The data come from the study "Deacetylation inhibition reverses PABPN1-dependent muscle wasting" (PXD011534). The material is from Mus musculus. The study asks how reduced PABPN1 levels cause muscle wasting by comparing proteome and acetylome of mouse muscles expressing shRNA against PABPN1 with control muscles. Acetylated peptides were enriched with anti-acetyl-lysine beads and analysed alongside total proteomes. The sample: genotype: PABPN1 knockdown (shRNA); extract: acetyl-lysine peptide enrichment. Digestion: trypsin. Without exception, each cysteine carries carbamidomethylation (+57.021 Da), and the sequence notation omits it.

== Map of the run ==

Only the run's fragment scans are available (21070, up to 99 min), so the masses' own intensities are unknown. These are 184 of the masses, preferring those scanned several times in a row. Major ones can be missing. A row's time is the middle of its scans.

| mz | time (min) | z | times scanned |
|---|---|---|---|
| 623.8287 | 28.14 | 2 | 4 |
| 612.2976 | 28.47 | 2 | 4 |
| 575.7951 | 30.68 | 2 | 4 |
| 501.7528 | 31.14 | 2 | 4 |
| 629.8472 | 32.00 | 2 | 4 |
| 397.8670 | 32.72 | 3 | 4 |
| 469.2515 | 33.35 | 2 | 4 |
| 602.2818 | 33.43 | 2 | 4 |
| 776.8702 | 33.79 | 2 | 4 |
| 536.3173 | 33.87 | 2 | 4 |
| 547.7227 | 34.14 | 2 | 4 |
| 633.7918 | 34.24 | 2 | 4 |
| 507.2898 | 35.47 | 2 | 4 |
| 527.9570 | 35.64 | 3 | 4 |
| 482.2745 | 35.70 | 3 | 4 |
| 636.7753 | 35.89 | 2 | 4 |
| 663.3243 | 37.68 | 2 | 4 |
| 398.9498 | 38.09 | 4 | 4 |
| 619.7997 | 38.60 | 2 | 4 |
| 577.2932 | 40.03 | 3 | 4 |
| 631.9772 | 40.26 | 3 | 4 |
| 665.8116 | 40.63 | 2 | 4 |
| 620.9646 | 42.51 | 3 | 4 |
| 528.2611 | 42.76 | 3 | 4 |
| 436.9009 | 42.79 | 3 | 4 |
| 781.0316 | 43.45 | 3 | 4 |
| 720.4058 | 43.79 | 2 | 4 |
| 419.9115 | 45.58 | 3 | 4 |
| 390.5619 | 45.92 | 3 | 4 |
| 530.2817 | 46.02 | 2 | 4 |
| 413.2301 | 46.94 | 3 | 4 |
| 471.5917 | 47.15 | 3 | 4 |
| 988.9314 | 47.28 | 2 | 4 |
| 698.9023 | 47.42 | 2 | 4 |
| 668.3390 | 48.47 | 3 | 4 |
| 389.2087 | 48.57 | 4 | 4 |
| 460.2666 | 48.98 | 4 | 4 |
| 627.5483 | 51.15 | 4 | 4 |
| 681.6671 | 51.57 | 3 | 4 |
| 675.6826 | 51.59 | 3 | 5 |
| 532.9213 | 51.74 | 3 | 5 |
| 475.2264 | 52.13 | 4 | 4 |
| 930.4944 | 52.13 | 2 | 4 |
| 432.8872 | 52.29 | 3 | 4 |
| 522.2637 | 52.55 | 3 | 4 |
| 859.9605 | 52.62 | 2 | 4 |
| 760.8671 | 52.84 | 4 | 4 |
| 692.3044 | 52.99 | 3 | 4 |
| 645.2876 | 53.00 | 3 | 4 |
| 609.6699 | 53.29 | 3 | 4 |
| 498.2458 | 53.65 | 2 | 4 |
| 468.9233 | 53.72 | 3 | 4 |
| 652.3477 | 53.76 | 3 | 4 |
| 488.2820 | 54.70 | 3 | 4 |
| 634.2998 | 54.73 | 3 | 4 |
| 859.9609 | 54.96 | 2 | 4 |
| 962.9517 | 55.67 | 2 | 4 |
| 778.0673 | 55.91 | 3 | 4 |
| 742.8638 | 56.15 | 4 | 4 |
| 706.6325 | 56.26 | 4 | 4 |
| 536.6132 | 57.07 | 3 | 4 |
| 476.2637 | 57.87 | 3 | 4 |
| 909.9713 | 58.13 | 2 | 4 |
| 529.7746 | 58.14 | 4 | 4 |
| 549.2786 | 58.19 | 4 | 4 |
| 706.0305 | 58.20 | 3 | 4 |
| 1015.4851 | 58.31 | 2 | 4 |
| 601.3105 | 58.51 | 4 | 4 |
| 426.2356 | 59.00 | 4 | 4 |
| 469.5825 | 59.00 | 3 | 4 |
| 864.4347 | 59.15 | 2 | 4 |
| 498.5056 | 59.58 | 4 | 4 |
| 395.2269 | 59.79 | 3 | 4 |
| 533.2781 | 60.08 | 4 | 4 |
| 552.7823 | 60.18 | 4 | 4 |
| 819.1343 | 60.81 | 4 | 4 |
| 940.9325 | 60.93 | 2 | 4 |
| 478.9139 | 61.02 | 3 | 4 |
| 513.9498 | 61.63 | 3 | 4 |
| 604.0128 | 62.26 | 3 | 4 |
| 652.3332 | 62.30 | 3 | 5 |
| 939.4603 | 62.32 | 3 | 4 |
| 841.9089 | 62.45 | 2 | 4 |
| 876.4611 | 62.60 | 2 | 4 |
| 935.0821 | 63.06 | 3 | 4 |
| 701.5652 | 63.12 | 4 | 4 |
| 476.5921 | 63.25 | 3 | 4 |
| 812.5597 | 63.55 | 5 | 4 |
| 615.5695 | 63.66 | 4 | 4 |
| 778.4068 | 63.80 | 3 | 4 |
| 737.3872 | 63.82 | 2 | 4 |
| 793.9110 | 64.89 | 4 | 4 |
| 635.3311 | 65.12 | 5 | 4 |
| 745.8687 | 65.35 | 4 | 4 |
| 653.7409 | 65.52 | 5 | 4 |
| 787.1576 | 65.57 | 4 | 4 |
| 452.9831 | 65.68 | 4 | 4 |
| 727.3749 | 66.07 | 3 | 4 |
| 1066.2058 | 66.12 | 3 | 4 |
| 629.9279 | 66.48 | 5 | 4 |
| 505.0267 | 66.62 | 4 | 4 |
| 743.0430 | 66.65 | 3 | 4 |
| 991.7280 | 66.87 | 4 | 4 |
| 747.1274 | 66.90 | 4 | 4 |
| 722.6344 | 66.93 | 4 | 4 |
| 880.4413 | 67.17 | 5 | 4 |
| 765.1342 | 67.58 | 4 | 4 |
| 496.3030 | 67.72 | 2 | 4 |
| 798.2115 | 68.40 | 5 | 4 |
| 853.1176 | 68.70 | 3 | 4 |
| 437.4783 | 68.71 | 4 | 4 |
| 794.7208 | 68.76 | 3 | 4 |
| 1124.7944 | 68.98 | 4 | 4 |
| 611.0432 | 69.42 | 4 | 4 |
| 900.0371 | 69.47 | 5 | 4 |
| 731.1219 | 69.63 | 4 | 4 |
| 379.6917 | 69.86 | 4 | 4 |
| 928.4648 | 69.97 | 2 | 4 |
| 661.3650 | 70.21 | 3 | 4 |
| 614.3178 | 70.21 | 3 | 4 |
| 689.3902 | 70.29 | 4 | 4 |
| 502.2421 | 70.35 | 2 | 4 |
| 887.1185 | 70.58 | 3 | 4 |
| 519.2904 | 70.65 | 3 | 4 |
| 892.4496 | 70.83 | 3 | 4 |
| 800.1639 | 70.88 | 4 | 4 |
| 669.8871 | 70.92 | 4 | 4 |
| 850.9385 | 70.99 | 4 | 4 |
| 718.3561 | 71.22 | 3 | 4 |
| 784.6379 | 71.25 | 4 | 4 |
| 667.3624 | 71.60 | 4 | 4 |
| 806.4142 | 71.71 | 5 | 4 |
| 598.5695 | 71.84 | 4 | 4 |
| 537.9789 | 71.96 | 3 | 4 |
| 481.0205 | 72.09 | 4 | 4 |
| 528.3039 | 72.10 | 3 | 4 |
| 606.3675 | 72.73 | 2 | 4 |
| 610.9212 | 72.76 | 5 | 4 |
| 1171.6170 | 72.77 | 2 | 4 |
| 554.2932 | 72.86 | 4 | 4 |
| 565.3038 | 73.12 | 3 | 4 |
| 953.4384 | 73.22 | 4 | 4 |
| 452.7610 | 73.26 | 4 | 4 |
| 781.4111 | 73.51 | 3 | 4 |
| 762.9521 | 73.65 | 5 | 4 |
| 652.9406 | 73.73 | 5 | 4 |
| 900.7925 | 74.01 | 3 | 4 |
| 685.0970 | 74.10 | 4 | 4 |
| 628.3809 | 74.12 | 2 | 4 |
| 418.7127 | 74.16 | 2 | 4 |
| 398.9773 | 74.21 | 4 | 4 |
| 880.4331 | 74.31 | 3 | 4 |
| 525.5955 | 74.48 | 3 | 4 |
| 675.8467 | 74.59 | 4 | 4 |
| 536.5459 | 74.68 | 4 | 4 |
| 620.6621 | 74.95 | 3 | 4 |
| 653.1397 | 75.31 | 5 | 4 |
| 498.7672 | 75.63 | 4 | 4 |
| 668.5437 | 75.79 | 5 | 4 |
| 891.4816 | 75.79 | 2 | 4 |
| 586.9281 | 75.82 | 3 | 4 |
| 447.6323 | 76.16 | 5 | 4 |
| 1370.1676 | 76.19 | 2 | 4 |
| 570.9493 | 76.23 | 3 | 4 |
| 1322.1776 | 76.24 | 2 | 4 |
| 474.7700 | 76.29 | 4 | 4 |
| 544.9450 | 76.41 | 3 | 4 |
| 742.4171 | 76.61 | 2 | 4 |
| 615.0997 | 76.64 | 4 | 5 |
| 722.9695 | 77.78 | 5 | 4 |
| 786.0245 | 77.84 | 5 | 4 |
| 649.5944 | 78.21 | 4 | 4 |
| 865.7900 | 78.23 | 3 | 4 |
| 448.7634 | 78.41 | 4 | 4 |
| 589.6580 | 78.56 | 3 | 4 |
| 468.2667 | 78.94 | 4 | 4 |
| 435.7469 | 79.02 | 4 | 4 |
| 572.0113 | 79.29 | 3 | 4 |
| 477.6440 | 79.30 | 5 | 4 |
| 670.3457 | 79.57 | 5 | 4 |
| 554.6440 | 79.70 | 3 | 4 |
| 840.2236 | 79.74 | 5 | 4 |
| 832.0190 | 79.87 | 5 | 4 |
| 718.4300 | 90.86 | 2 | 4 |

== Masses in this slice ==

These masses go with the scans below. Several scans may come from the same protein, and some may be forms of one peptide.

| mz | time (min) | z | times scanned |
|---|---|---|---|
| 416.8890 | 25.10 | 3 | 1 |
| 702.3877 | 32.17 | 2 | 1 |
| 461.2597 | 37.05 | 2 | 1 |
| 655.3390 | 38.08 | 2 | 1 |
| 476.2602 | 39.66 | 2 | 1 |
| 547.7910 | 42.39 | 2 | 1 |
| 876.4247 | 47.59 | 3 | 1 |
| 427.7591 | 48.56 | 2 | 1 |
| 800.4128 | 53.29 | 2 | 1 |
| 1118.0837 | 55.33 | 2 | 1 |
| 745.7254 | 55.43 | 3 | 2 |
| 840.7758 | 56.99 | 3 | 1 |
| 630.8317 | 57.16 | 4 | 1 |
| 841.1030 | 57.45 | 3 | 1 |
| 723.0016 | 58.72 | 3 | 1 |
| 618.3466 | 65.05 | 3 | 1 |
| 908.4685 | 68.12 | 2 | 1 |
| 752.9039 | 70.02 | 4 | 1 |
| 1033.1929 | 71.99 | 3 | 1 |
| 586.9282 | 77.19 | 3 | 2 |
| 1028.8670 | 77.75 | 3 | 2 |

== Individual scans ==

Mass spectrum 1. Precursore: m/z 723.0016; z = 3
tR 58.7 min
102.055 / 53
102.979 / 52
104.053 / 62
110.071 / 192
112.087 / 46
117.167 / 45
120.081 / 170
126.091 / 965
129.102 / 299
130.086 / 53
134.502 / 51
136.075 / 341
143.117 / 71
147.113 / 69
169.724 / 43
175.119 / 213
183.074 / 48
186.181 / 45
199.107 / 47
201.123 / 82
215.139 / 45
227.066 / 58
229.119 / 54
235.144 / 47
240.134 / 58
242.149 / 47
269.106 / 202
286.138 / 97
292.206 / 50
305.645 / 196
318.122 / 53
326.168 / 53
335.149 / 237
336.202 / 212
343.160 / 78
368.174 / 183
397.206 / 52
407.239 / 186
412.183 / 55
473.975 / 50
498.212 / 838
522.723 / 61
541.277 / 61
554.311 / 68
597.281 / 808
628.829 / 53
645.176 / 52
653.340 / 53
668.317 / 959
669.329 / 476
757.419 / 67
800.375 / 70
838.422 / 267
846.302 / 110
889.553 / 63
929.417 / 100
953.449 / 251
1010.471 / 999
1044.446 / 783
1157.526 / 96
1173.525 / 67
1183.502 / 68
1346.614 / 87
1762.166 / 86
Candidates, best first:
#1 VVHAFDMEDLGDK[+42.0106]AVYCR (prob. 99%)
Marked peaks: E immonium at 102.06 | M immonium at 104.05 | H immonium at 110.07 | R-17 immonium at 112.09 | F immonium at 120.08 | K(ac)-17 immonium at 126.09 | Y immonium at 136.08 | K(ac) immonium at 143.12 | y1 at 175.12 | int(DL-28) at 201.12 | int(DL) at 229.12 | int(K[+42.0106]A) at 242.15 | int(DK[+42.0106]) at 286.14 | y2-17 at 318.12 | b6-18(2+) at 326.17 | y2 at 335.15 | b3 at 336.20 | int(GDK[+42.0106]) at 343.16 | b4 at 407.24 | y3 at 498.21 | b9(2+) at 522.72 | b5 at 554.31 | y4 at 597.28 | y5 at 668.32 | b6 at 669.33 | b7 at 800.38 | y6 at 838.42 | b8 at 929.42 | y7 at 953.45 | y8 at 1010.47 | b9 at 1044.45 | b10 at 1157.53

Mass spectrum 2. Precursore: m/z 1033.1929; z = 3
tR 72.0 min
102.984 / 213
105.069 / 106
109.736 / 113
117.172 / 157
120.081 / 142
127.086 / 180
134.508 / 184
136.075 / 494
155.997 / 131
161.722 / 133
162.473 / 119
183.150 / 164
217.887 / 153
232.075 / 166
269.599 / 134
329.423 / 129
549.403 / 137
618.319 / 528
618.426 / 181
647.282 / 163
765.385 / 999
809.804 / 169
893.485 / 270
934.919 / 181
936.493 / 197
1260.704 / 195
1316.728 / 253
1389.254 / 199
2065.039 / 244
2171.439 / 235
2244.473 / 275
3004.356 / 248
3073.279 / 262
Candidates, best first:
#1 ACASTGVIMSVNN[+0.9840]SLYLGPILK[+42.0106]FGSAQQK (prob. 25%)
#2 ACASTGVIMSVN[+0.9840]NSLYLGPILK[+42.0106]FGSAQQK (prob. 25%)
#3 ACASTGVIMSVNNSLYLGPILK[+42.0106]FGSAQQK with an M+1 precursor (prob. 10%)
Marked peaks (top candidate): F immonium at 120.08 | Y immonium at 136.08 | b2 at 232.08 | y6 at 618.32 | b7 at 647.28 | y7 at 765.39 | y26-18(2+) at 1389.25

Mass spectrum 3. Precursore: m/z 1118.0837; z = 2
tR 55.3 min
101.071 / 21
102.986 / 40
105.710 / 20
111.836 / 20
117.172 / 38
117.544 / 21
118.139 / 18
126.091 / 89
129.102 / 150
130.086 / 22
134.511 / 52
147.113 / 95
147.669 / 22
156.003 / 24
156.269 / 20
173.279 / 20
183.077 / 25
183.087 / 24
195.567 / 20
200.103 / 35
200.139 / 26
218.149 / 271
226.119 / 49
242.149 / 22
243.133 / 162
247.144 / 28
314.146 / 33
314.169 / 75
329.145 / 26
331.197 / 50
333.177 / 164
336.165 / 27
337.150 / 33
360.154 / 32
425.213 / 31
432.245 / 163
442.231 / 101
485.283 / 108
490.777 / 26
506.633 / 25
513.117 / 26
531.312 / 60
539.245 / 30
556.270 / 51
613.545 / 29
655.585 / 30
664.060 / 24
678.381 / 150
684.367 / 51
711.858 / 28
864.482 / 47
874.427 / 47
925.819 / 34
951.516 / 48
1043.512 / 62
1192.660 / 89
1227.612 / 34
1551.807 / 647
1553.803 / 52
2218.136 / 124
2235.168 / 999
Candidates, best first:
#1 IEAQNKPFDAK[+42.0106]SSVFVVDAK (prob. 99%)
Marked peaks: Q immonium at 101.07 | K(ac)-17 immonium at 126.09 | y1-18 at 129.10 | y1-17 at 130.09 | y1 at 147.11 | int(AQ) at 200.10 | y2-18 at 200.14 | y2 at 218.15 | int(AK[+42.0106]) at 242.15 | b2 at 243.13 | int(VF) at 247.14 | int(AQN) at 314.15 | b3 at 314.17 | int(EAQ) at 329.15 | y3 at 333.18 | int(PFD) at 360.15 | y4 at 432.25 | b4 at 442.23 | y5 at 531.31 | b5-17 at 539.25 | b5 at 556.27 | y6 at 678.38 | b6 at 684.37 | y8 at 864.48 | y9 at 951.52 | b9 at 1043.51 | y11 at 1192.66 | y14 at 1551.81 | p at 2235.17

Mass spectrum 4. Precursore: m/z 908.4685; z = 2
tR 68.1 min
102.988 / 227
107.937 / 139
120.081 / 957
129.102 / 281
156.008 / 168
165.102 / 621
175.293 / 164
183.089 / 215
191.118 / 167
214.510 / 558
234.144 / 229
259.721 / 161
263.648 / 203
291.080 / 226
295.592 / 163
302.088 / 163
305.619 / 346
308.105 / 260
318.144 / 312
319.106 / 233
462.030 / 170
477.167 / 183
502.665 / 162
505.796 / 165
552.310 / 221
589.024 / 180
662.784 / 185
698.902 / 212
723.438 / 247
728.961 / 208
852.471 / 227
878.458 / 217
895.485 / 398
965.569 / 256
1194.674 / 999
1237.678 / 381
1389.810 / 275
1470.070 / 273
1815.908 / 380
Candidates, best first: none found

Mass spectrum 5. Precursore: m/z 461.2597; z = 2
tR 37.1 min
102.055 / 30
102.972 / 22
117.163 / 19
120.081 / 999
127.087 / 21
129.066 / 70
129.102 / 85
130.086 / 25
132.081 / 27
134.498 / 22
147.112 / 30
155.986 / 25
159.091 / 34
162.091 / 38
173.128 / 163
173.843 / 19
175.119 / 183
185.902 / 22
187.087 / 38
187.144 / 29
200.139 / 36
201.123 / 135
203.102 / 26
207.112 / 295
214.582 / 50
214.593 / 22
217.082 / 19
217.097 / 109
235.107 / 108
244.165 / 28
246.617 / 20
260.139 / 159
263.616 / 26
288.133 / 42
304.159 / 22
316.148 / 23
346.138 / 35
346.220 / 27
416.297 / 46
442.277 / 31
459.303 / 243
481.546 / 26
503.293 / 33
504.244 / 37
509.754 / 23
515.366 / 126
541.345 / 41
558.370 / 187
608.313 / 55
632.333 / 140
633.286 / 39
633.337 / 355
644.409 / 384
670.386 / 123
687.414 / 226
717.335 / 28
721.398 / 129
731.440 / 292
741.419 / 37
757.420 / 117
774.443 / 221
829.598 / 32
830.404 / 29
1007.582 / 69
Candidates, best first:
#1 FSEVLK[+43.0058]R (prob. 90%)
Marked peaks: E immonium at 102.06 | F immonium at 120.08 | y1 at 175.12 | a2 at 207.11 | int(SE) at 217.08 | b2-18 at 217.10 | b2 at 235.11 | int(SEV) at 316.15 | b3-18 at 346.14 | y2 at 346.22 | y3-17 at 442.28 | y3 at 459.30 | y4-17 at 541.35 | y4 at 558.37 | y5-17 at 670.39 | y5 at 687.41 | y6-17 at 757.42 | y6 at 774.44

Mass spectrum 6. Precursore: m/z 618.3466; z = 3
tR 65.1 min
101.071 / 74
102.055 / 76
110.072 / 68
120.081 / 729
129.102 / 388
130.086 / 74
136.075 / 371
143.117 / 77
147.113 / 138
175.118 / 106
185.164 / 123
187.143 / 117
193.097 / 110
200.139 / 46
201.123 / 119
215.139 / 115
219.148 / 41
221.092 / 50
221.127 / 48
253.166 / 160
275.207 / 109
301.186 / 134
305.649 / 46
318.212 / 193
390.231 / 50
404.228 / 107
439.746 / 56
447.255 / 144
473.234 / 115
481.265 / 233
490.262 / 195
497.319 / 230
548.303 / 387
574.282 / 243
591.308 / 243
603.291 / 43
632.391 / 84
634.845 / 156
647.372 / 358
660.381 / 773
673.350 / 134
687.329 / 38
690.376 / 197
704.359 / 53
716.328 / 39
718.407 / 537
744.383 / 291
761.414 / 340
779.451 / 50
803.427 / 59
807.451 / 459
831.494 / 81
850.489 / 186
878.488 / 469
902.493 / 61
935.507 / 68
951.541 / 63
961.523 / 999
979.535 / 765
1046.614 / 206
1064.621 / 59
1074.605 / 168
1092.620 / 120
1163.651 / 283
Candidates, best first:
#1 RVIQYFATIAVTGDK[+43.0058]K (prob. 90%)
Marked peaks: Q immonium at 101.07 | b2-17(2+) at 120.08 | y1-18 at 129.10 | y1-17 at 130.09 | Y immonium at 136.08 | y1 at 147.11 | int(TI-28) at 187.14 | int(VT) at 201.12 | int(TI) at 215.14 | y2-17 at 301.19 | y2 at 318.21 | b6(2+) at 404.23 | b7(2+) at 439.75 | y4-17 at 473.23 | b8-18(2+) at 481.27 | y4 at 490.26 | b4 at 497.32 | y5-17 at 574.28 | y5 at 591.31 | a5 at 632.39 | b5 at 660.38 | y6-17 at 673.35 | y6 at 690.38 | y7-17 at 744.38 | y7 at 761.41 | a6 at 779.45 | b6 at 807.45 | a7 at 850.49 | b7 at 878.49 | a8 at 951.54 | b8-18 at 961.52 | b8 at 979.54 | a9 at 1064.62 | b9-18 at 1074.61 | b9 at 1092.62 | b10 at 1163.65

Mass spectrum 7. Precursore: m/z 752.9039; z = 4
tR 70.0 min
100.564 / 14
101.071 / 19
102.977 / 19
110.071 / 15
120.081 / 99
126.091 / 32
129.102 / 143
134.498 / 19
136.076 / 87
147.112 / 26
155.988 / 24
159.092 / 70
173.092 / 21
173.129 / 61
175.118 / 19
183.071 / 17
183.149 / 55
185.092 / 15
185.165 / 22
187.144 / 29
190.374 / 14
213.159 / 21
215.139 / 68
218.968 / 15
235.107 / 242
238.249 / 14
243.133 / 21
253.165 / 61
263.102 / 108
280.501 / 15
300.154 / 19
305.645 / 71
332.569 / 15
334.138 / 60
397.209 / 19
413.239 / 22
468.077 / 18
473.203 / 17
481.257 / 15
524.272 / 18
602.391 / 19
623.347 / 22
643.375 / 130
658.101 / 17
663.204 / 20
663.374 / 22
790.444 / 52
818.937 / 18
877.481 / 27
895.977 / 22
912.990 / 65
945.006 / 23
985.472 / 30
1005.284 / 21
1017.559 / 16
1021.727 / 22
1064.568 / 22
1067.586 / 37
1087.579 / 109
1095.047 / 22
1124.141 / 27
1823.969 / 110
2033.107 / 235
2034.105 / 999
Candidates, best first:
#1 DFAEK[+42.0106]ELVPIAAQLDREHLFPTAQVK with an M+1 precursor (prob. 90%)
Marked peaks: Q immonium at 101.07 | H immonium at 110.07 | F immonium at 120.08 | K(ac)-17 immonium at 126.09 | y1-18 at 129.10 | y1 at 147.11 | int(TA) at 173.09 | int(LV-28) at 185.17 | int(LV) at 213.16 | int(EL-28) at 215.14 | a2 at 235.11 | int(EL) at 243.13 | b2 at 263.10 | int(EK[+42.0106]) at 300.15 | b3 at 334.14 | int(K[+42.0106]EL) at 413.24 | y6 at 643.38 | y11(2+) at 663.37 | y7 at 790.44 | y18(2+) at 1017.56 | y16 at 1823.97 | y18 at 2034.11

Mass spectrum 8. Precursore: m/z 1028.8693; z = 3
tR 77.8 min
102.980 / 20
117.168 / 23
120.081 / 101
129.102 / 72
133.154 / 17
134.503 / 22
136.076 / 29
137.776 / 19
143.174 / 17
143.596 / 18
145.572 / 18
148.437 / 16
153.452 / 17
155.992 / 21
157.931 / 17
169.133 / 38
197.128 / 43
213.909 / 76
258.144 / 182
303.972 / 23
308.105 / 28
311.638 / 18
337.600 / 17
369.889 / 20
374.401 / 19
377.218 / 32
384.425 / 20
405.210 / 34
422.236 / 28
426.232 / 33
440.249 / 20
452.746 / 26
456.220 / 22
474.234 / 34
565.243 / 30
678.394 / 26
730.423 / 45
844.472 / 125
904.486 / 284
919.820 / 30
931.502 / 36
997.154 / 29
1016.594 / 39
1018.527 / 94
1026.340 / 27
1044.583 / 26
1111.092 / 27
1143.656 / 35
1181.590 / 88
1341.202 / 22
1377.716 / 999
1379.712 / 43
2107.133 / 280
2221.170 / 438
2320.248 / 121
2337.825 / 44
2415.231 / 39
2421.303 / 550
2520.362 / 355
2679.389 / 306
Candidates, best first:
#1 SGLFCVTVNPYK[+42.0106]WLPVYNPEVVAAYR (prob. 90%)
Marked peaks: F immonium at 120.08 | Y immonium at 136.08 | int(PV-28) at 169.13 | int(PV) at 197.13 | b3 at 258.14 | int(FC) at 308.11 | a4 at 377.22 | b4 at 405.21 | y8(2+) at 452.75 | int(VNPY) at 474.23 | b5 at 565.24 | y6 at 678.39 | y8 at 904.49 | y9 at 1018.53 | y18(2+) at 1111.09 | y10 at 1181.59 | y12 at 1377.72 | y17 at 2107.13 | y18 at 2221.17 | y19 at 2320.25 | y20 at 2421.30 | y21 at 2520.36

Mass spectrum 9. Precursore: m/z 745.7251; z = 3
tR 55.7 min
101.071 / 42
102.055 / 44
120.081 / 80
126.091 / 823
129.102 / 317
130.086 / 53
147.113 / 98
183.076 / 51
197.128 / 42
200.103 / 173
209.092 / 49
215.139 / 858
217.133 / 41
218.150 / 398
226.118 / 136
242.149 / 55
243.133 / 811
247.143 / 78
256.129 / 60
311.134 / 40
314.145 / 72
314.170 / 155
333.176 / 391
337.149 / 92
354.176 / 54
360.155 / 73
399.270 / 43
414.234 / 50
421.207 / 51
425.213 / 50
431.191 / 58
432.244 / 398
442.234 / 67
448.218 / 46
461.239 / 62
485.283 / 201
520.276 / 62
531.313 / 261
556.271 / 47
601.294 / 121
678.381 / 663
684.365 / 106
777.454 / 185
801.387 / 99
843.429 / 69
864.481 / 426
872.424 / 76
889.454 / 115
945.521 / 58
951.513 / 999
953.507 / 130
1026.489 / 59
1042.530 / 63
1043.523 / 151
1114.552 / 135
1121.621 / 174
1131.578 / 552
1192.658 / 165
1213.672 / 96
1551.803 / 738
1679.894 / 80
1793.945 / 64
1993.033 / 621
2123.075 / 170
Same neutral mass as scan 3, in a different charge state and at about the same time. Recurring here: that scan's y3, y4, y5, y6, y8, y9, y11 and y14.
Candidates, best first:
#1 IEAQNKPFDAK[+42.0106]SSVFVVDAK (prob. 99%)
Marked peaks: Q immonium at 101.07 | E immonium at 102.06 | F immonium at 120.08 | K(ac)-17 immonium at 126.09 | y1-18 at 129.10 | y1-17 at 130.09 | y1 at 147.11 | int(AQ) at 200.10 | a2 at 215.14 | y2 at 218.15 | int(AK[+42.0106]) at 242.15 | b2 at 243.13 | int(VF) at 247.14 | int(AQN) at 314.15 | b3 at 314.17 | y3 at 333.18 | int(PFD) at 360.16 | y4-18 at 414.23 | int(SSVF) at 421.21 | int(PFDA) at 431.19 | y4 at 432.24 | int(FVVD) at 461.24 | y5 at 531.31 | b5 at 556.27 | int(PFDAK[+42.0106]) at 601.29 | y6 at 678.38 | b6 at 684.37 | y7 at 777.45 | y8 at 864.48 | y9 at 951.51 | b9-17 at 1026.49 | b9 at 1043.52 | b10 at 1114.55 | y10 at 1121.62 | y11 at 1192.66 | y14 at 1551.80 | y15 at 1679.89 | y16 at 1793.95 | y18 at 1993.03

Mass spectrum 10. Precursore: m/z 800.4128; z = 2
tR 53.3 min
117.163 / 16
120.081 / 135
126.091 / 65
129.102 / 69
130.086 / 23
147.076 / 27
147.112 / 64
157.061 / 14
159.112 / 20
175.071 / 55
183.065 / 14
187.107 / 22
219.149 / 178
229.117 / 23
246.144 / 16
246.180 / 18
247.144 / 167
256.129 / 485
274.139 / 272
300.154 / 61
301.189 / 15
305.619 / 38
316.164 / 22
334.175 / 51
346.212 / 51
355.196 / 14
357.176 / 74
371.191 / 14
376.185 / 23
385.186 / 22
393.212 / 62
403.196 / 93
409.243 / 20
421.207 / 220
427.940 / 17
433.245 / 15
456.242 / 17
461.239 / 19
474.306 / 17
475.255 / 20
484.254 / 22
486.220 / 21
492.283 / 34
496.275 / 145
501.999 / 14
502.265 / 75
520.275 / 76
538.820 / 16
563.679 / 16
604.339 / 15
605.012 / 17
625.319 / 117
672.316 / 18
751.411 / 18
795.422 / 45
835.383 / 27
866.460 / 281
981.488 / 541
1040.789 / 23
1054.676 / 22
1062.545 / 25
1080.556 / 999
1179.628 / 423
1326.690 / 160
Candidates, best first:
#1 SSVFVVDAK[+42.0106]ESYVK (prob. 99%)
Marked peaks: F immonium at 120.08 | K(ac)-17 immonium at 126.09 | y1-18 at 129.10 | y1-17 at 130.09 | a2 at 147.08 | y1 at 147.11 | b2-18 at 157.06 | int(SV-28) at 159.11 | b2 at 175.07 | int(SV) at 187.11 | int(VF-28) at 219.15 | a3 at 246.14 | y2 at 246.18 | int(VF) at 247.14 | b3-18 at 256.13 | b3 at 274.14 | int(K[+42.0106]E) at 300.15 | int(SVF-18) at 316.16 | int(SVF) at 334.18 | int(VFV) at 346.21 | int(DAK[+42.0106]) at 357.18 | int(AK[+42.0106]E) at 371.19 | a4 at 393.21 | b4-18 at 403.20 | y3 at 409.24 | b4 at 421.21 | int(SVFV) at 433.25 | int(VDAK[+42.0106]) at 456.24 | int(FVVD) at 461.24 | int(DAK[+42.0106]E) at 486.22 | a5 at 492.28 | y4 at 496.28 | b5-18 at 502.27 | b5 at 520.28 | y5 at 625.32 | y6 at 795.42 | y7 at 866.46 | y8 at 981.49 | y9-18 at 1062.55 | y9 at 1080.56 | y10 at 1179.63 | y11 at 1326.69

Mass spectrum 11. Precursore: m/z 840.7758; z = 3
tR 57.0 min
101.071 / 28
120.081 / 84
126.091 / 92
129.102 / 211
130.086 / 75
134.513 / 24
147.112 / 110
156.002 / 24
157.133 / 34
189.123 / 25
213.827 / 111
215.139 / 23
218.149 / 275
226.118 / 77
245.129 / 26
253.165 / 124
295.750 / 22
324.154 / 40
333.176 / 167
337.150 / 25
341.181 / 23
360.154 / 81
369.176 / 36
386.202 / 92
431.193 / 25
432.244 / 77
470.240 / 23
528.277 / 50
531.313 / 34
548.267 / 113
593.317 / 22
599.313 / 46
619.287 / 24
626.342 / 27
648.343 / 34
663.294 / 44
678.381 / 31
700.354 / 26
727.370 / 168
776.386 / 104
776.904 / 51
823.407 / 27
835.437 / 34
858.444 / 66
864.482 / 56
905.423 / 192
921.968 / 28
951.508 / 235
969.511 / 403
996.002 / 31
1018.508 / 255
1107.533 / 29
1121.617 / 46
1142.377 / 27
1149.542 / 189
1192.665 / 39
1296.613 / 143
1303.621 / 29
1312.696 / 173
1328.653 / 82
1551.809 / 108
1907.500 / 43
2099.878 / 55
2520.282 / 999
Against scan 9, the neutral mass is about 285.15 Da heavier. Recurring here: scan 9's y4, y5, y6, y8, y9, y10, y11 and y14. Shifted by that mass: that scan's b2 to 528.28 (b4 here), b3 to 599.31 (b5 here), b6 to 969.51 (b8 here), b9 to 1328.65 (b11 here).
Candidates, best first:
#1 ERIEAQNKPFDAK[+42.0106]SSVFVVDAK (prob. 99%)
Marked peaks: Q immonium at 101.07 | F immonium at 120.08 | K(ac)-17 immonium at 126.09 | y1-18 at 129.10 | y1-17 at 130.09 | y1 at 147.11 | y2 at 218.15 | y3 at 333.18 | int(PFD) at 360.15 | int(PFDA) at 431.19 | y4 at 432.24 | b4 at 528.28 | y5 at 531.31 | b5 at 599.31 | y6 at 678.38 | b12(2+) at 700.35 | b6 at 727.37 | b7-18 at 823.41 | y8 at 864.48 | b16(2+) at 921.97 | y9 at 951.51 | b8 at 969.51 | y10 at 1121.62 | y11 at 1192.67 | b11 at 1328.65 | y14 at 1551.81

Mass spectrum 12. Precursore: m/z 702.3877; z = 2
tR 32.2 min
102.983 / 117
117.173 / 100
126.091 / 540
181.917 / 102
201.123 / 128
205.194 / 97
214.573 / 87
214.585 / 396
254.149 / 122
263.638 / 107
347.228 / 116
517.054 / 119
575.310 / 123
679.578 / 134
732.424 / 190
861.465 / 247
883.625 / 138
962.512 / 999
Candidates, best first:
#1 VTAK[+42.0106]TEGGATVTVK (prob. 90%)
Marked peaks: K(ac)-17 immonium at 126.09 | b2 at 201.12 | b3-18 at 254.15 | y3 at 347.23 | y8 at 732.42 | y9 at 861.47 | y10 at 962.51

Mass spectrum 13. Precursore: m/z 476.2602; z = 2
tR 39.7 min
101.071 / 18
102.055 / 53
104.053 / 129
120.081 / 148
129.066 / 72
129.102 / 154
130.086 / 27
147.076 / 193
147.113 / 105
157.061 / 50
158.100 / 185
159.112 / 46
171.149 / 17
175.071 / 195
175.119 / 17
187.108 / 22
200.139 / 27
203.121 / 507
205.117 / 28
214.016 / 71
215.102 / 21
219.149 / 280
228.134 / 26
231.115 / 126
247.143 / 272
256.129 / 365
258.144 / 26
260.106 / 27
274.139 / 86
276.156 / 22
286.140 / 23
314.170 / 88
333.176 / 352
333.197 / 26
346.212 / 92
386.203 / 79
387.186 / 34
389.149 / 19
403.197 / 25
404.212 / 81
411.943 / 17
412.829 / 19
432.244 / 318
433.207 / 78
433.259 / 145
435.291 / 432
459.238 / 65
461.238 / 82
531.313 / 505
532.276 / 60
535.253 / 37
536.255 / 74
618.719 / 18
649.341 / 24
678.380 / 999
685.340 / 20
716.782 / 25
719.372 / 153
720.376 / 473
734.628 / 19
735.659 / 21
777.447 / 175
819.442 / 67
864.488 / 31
Relative to scan 10, the neutral mass is about 648.31 Da lighter. Shared peaks include scan 10's b2, b3 and y1. Moved by the same mass: scan 10's y8 to 333.18 (y3 here), y9 to 432.24 (y4 here), y10 to 531.31 (y5 here), y11 to 678.38 (y6 here).
Candidates, best first:
#1 SSVFVVDAK (prob. 99%)
Marked peaks: F immonium at 120.08 | y1-18 at 129.10 | y1-17 at 130.09 | a2 at 147.08 | y1 at 147.11 | b2-18 at 157.06 | int(SV-28) at 159.11 | b2 at 175.07 | int(SV) at 187.11 | y2-18 at 200.14 | int(VD) at 215.10 | int(VF-28) at 219.15 | int(VF) at 247.14 | b3-18 at 256.13 | b3 at 274.14 | int(VDA) at 286.14 | int(VVD) at 314.17 | y3 at 333.18 | int(VFV) at 346.21 | b4-18 at 403.20 | y4 at 432.24 | int(FVVD) at 461.24 | y5 at 531.31 | y6 at 678.38 | y7 at 777.45 | y8 at 864.49

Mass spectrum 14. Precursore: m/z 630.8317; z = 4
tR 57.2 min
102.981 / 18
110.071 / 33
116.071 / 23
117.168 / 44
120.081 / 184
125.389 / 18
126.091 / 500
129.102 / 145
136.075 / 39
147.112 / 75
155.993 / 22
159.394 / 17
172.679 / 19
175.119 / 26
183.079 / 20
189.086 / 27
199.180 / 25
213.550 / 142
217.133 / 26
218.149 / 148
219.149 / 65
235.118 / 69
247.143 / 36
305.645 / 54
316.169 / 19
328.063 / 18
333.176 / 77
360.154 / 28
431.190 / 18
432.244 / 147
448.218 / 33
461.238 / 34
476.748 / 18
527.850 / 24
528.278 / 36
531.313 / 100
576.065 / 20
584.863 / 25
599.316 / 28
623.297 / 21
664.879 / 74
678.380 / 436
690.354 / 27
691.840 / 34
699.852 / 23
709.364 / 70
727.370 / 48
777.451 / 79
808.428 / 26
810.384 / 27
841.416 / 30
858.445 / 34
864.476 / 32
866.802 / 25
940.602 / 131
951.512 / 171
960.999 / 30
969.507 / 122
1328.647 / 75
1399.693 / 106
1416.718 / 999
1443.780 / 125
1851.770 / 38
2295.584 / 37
The same neutral mass as scan 11, at another charge and at about the same time. Recurring here: that scan's y1, y2, y3, y4, y5, y6, y8 and y9.
Candidates, best first:
#1 ERIEAQNKPFDAK[+42.0106]SSVFVVDAK (prob. 99%)
Marked peaks: F immonium at 120.08 | K(ac)-17 immonium at 126.09 | y1-18 at 129.10 | y1 at 147.11 | y2 at 218.15 | y3 at 333.18 | int(PFD) at 360.15 | int(PFDA) at 431.19 | y4 at 432.24 | int(FVVD) at 461.24 | b8-17(2+) at 476.75 | b4 at 528.28 | y5 at 531.31 | b5 at 599.32 | y6 at 678.38 | b12-17(2+) at 691.84 | b6-18 at 709.36 | b6 at 727.37 | y7 at 777.45 | b7 at 841.42 | y8 at 864.48 | y9 at 951.51 | b8 at 969.51 | b11 at 1328.65 | b12 at 1399.69

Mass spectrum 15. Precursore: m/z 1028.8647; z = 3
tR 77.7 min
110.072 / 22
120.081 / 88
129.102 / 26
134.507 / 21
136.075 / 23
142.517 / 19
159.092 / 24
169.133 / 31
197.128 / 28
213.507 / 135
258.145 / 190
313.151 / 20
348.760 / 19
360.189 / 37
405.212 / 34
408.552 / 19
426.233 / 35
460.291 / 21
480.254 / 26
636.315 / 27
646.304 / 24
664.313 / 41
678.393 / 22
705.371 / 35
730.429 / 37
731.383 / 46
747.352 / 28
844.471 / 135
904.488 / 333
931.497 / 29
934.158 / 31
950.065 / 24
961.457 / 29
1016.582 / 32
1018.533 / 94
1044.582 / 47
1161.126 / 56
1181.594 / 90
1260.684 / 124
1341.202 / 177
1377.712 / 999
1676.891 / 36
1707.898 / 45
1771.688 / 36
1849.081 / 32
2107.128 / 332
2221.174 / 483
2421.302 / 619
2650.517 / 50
The same precursor as scan 8 and at about the same time. Shared peaks include that scan's y6, y8, y9, y10, y12, y17, y18 and y20.
Candidates, best first:
#1 SGLFCVTVNPYK[+42.0106]WLPVYNPEVVAAYR (prob. 90%)
Marked peaks: F immonium at 120.08 | Y immonium at 136.08 | W immonium at 159.09 | int(PV-28) at 169.13 | int(PV) at 197.13 | b3 at 258.15 | b4 at 405.21 | y4 at 480.25 | a6 at 636.32 | b6-18 at 646.30 | b6 at 664.31 | y6 at 678.39 | b7-18 at 747.35 | y8 at 904.49 | b9-17 at 961.46 | y9 at 1018.53 | y10 at 1181.59 | y21(2+) at 1260.68 | y12 at 1377.71 | y14 at 1676.89 | y17 at 2107.13 | y18 at 2221.17 | y20 at 2421.30

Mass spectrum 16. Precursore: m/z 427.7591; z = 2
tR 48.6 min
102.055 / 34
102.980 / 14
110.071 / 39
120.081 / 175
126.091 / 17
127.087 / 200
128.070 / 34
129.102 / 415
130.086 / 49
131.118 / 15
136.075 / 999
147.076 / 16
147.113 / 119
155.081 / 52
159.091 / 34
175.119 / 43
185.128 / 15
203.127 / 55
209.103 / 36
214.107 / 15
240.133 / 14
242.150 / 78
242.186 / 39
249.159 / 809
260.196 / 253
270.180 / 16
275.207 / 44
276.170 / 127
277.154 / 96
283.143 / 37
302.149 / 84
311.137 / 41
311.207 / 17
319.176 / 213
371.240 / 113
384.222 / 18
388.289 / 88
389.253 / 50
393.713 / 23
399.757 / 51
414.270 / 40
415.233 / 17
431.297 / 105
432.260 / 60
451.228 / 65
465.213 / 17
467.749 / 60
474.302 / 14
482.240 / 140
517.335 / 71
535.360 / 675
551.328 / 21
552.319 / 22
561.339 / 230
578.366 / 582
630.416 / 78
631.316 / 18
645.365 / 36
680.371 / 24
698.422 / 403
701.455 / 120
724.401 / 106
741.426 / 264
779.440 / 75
Candidates, best first: none found

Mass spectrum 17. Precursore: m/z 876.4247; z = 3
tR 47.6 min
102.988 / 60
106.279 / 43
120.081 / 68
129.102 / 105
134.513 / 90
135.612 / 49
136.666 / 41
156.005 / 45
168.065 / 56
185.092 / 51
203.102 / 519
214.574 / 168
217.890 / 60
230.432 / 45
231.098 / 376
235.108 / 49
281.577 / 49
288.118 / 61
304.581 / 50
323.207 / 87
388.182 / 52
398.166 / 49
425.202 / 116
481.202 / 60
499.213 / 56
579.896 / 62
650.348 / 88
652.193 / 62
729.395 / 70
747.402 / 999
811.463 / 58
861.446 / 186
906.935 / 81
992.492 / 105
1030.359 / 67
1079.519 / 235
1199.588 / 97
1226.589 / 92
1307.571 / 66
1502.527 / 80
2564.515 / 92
Candidates, best first:
#1 TEGGATVTVKDDQVFSMNPPKYDK (prob. 90%)
Marked peaks: F immonium at 120.08 | y1-18 at 129.10 | a2 at 203.10 | b2 at 231.10 | int(FS) at 235.11 | b3 at 288.12 | int(PPK) at 323.21 | b5-18 at 398.17 | y3 at 425.20 | b6-18 at 499.21 | y5 at 650.35 | y6-18 at 729.40 | y6 at 747.40 | y7 at 861.45 | y8 at 992.49 | y9 at 1079.52 | y10 at 1226.59

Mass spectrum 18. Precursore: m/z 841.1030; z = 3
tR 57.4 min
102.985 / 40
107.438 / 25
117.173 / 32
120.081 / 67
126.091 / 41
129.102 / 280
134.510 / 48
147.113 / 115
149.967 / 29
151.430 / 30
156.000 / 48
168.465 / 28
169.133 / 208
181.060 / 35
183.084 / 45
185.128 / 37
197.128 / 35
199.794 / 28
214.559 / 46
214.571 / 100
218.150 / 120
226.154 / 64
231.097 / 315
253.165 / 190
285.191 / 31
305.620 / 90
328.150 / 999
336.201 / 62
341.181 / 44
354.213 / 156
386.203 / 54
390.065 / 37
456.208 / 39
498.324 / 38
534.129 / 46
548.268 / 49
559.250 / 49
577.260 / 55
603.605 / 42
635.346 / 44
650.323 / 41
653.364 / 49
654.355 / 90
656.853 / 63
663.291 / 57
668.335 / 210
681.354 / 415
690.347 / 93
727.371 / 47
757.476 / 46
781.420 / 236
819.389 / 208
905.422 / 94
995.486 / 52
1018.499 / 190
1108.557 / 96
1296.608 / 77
Candidates, best first:
#1 ERIEAQNKPFDAK[+42.0106]SSVFVVDAK with an M+1 precursor (prob. 20%)
#2 ERIEAQNK[+42.0106]PFDAKSSVFVVDAK with an M+1 precursor (prob. 15%)
#3 ERIEAQN[+0.9840]K[+42.0106]PFDAKSSVFVVDAK (prob. 10%)
Marked peaks (top candidate): F immonium at 120.08 | K(ac)-17 immonium at 126.09 | y1-18 at 129.10 | y1 at 147.11 | y2 at 218.15 | b6 at 727.37

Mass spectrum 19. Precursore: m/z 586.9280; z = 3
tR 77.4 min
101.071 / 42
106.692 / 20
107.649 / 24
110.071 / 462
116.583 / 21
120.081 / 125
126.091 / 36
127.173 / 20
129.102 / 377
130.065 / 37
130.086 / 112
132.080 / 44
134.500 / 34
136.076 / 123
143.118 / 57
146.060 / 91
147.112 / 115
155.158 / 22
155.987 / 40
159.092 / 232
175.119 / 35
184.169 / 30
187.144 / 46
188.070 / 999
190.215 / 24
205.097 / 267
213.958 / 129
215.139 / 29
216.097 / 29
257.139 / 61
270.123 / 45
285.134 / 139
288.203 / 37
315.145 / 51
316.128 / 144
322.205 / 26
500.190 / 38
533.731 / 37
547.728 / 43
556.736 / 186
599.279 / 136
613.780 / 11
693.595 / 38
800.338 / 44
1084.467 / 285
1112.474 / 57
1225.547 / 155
Candidates, best first: no reliable match

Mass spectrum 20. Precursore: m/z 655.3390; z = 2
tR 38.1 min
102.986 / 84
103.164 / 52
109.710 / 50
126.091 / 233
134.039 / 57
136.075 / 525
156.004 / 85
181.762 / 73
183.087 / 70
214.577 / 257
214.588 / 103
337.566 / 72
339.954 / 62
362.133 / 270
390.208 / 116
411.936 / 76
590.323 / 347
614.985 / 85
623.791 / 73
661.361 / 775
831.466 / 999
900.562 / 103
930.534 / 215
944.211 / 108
Candidates, best first:
#1 ESYVK[+42.0106]ATVQSR (prob. 99%)
Marked peaks: K(ac)-17 immonium at 126.09 | Y immonium at 136.08 | b3-18 at 362.13 | y3 at 390.21 | y5 at 590.32 | y6 at 661.36 | y7 at 831.47 | y8 at 930.53

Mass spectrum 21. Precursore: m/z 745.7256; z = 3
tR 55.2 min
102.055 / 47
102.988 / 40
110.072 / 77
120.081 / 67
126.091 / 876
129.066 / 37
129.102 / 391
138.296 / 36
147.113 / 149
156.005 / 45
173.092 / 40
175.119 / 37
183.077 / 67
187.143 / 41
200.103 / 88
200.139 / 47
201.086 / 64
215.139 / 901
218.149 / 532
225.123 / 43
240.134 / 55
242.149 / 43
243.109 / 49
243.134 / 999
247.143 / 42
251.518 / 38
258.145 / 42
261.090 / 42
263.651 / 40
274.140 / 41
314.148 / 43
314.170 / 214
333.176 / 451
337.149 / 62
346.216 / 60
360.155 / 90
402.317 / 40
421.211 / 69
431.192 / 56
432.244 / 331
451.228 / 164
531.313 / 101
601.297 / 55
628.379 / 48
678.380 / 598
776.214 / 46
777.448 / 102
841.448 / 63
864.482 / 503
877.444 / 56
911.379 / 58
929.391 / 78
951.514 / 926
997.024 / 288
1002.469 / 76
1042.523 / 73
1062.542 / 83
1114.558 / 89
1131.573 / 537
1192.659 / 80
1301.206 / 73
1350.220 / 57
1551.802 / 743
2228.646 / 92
Same precursor as scan 9 and at about the same time. Shared peaks include that scan's y4, y5, y6, y7, y8, y9, y11 and y14.
Candidates, best first:
#1 IEAQNKPFDAK[+42.0106]SSVFVVDAK (prob. 99%)
Marked peaks: E immonium at 102.06 | F immonium at 120.08 | K(ac)-17 immonium at 126.09 | y1-18 at 129.10 | y1 at 147.11 | int(EA-28) at 173.09 | int(EA-18) at 183.08 | int(AQ) at 200.10 | y2-18 at 200.14 | int(EA) at 201.09 | a2 at 215.14 | y2 at 218.15 | b2-18 at 225.12 | int(K[+42.0106]S-18) at 240.13 | int(AK[+42.0106]) at 242.15 | int(QN) at 243.11 | b2 at 243.13 | int(VF) at 247.14 | int(K[+42.0106]S) at 258.15 | int(SSV) at 274.14 | int(AQN) at 314.15 | b3 at 314.17 | y3 at 333.18 | int(PFD) at 360.16 | int(SSVF) at 421.21 | int(PFDA) at 431.19 | y4 at 432.24 | y5 at 531.31 | int(PFDAK[+42.0106]) at 601.30 | y6 at 678.38 | y7 at 777.45 | y8 at 864.48 | y9 at 951.51 | y18(2+) at 997.02 | b10 at 1114.56 | y11 at 1192.66 | y14 at 1551.80

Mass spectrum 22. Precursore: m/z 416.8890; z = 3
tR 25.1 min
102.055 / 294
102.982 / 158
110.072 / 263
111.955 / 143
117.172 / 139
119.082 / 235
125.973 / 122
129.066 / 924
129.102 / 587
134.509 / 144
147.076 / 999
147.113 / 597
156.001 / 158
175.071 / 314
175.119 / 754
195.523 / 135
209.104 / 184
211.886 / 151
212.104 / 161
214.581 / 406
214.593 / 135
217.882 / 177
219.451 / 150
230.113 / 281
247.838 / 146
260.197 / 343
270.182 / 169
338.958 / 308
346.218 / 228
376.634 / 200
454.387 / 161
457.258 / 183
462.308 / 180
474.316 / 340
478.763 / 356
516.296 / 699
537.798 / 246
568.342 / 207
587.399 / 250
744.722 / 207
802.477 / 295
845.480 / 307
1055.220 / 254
Candidates, best first:
#1 SSTQEEIKK[+43.0058]R (prob. 85%)
Marked peaks: E immonium at 102.06 | a2 at 147.08 | b2 at 175.07 | y1 at 175.12 | y2 at 346.22 | y3 at 474.32 | y7-17(2+) at 478.76 | y8(2+) at 537.80 | y4 at 587.40 | y6 at 845.48

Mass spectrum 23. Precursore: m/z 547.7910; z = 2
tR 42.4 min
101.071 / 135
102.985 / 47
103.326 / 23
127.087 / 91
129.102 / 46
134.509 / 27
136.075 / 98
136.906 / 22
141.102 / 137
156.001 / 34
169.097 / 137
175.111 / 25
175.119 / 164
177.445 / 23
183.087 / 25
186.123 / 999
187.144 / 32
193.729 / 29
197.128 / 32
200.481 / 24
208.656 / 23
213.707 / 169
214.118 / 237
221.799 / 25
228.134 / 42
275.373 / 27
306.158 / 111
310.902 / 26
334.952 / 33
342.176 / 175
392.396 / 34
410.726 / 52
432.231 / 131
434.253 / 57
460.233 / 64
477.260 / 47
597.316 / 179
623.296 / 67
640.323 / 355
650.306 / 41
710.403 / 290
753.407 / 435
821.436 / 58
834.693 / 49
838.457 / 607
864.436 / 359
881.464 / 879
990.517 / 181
Candidates, best first:
#1 NVQLYK[+43.0058]MR (prob. 90%)
Marked peaks: Q immonium at 101.07 | Y immonium at 136.08 | y1 at 175.12 | a2 at 186.12 | b2 at 214.12 | int(VQ) at 228.13 | y2 at 306.16 | b3 at 342.18 | y3-17 at 460.23 | y3 at 477.26 | y4-17 at 623.30 | y4 at 640.32 | y5 at 753.41 | y6-17 at 864.44 | y6 at 881.46

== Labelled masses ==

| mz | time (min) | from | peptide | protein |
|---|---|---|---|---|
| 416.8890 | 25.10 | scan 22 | SSTQEEIKK[+43.0058]R | Cfl2 |
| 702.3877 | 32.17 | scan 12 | VTAK[+42.0106]TEGGATVTVK | Myh4 |
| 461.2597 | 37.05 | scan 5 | FSEVLK[+43.0058]R | Ckb |
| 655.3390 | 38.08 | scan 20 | ESYVK[+42.0106]ATVQSR | Myh4 |
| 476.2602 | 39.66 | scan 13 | SSVFVVDAK | Myh4 (or a close relative) |
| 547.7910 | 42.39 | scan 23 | NVQLYK[+43.0058]MR | Psmb2 |
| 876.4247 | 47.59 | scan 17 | TEGGATVTVKDDQVFSMNPPKYDK | Myh4 |
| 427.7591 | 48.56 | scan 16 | unlabelled | - |
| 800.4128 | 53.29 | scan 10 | SSVFVVDAK[+42.0106]ESYVK | Myh4 |
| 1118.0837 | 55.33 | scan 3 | IEAQNKPFDAK[+42.0106]SSVFVVDAK | Myh4 (or a close relative) |
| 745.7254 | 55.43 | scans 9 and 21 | IEAQNKPFDAK[+42.0106]SSVFVVDAK | Myh4 (or a close relative) |
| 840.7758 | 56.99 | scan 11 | ERIEAQNKPFDAK[+42.0106]SSVFVVDAK | Myh4 (or a close relative) |
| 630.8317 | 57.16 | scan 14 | ERIEAQNKPFDAK[+42.0106]SSVFVVDAK | Myh4 (or a close relative) |
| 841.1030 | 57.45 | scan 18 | ERIEAQNKPFDAK[+42.0106]SSVFVVDAK with an M+1 precursor (only a guess) | Myh4 (or a close relative), if the peptide is right |
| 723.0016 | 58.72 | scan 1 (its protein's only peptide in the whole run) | VVHAFDMEDLGDK[+42.0106]AVYCR | Cisd1 (rests on one peptide) |
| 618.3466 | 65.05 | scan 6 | RVIQYFATIAVTGDK[+43.0058]K | Myh4 (or a close relative) |
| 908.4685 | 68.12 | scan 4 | unlabelled | - |
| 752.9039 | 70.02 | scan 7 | DFAEK[+42.0106]ELVPIAAQLDREHLFPTAQVK with an M+1 precursor | Acads |
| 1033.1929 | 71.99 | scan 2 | ACASTGVIMSVNN[+0.9840]SLYLGPILK[+42.0106]FGSAQQK (only a guess) | Acads, if the peptide is right |
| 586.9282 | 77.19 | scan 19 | unlabelled | - |
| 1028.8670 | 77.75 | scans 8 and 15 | SGLFCVTVNPYK[+42.0106]WLPVYNPEVVAAYR | Myh4 (or a close relative) |

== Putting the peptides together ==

- Scans 3, 6, 8, 9, 10, 11, 12, 13, 14, 15, 17, 20 and 21: 9 peptides of Myosin-4 (Myh4, Q5SX39). These scans cover residues 23-55, 60-87, 119-144 and 191-206 of its 1939 residues. 5 of the peptides could also come from a close relative. Scan 18 may belong here too.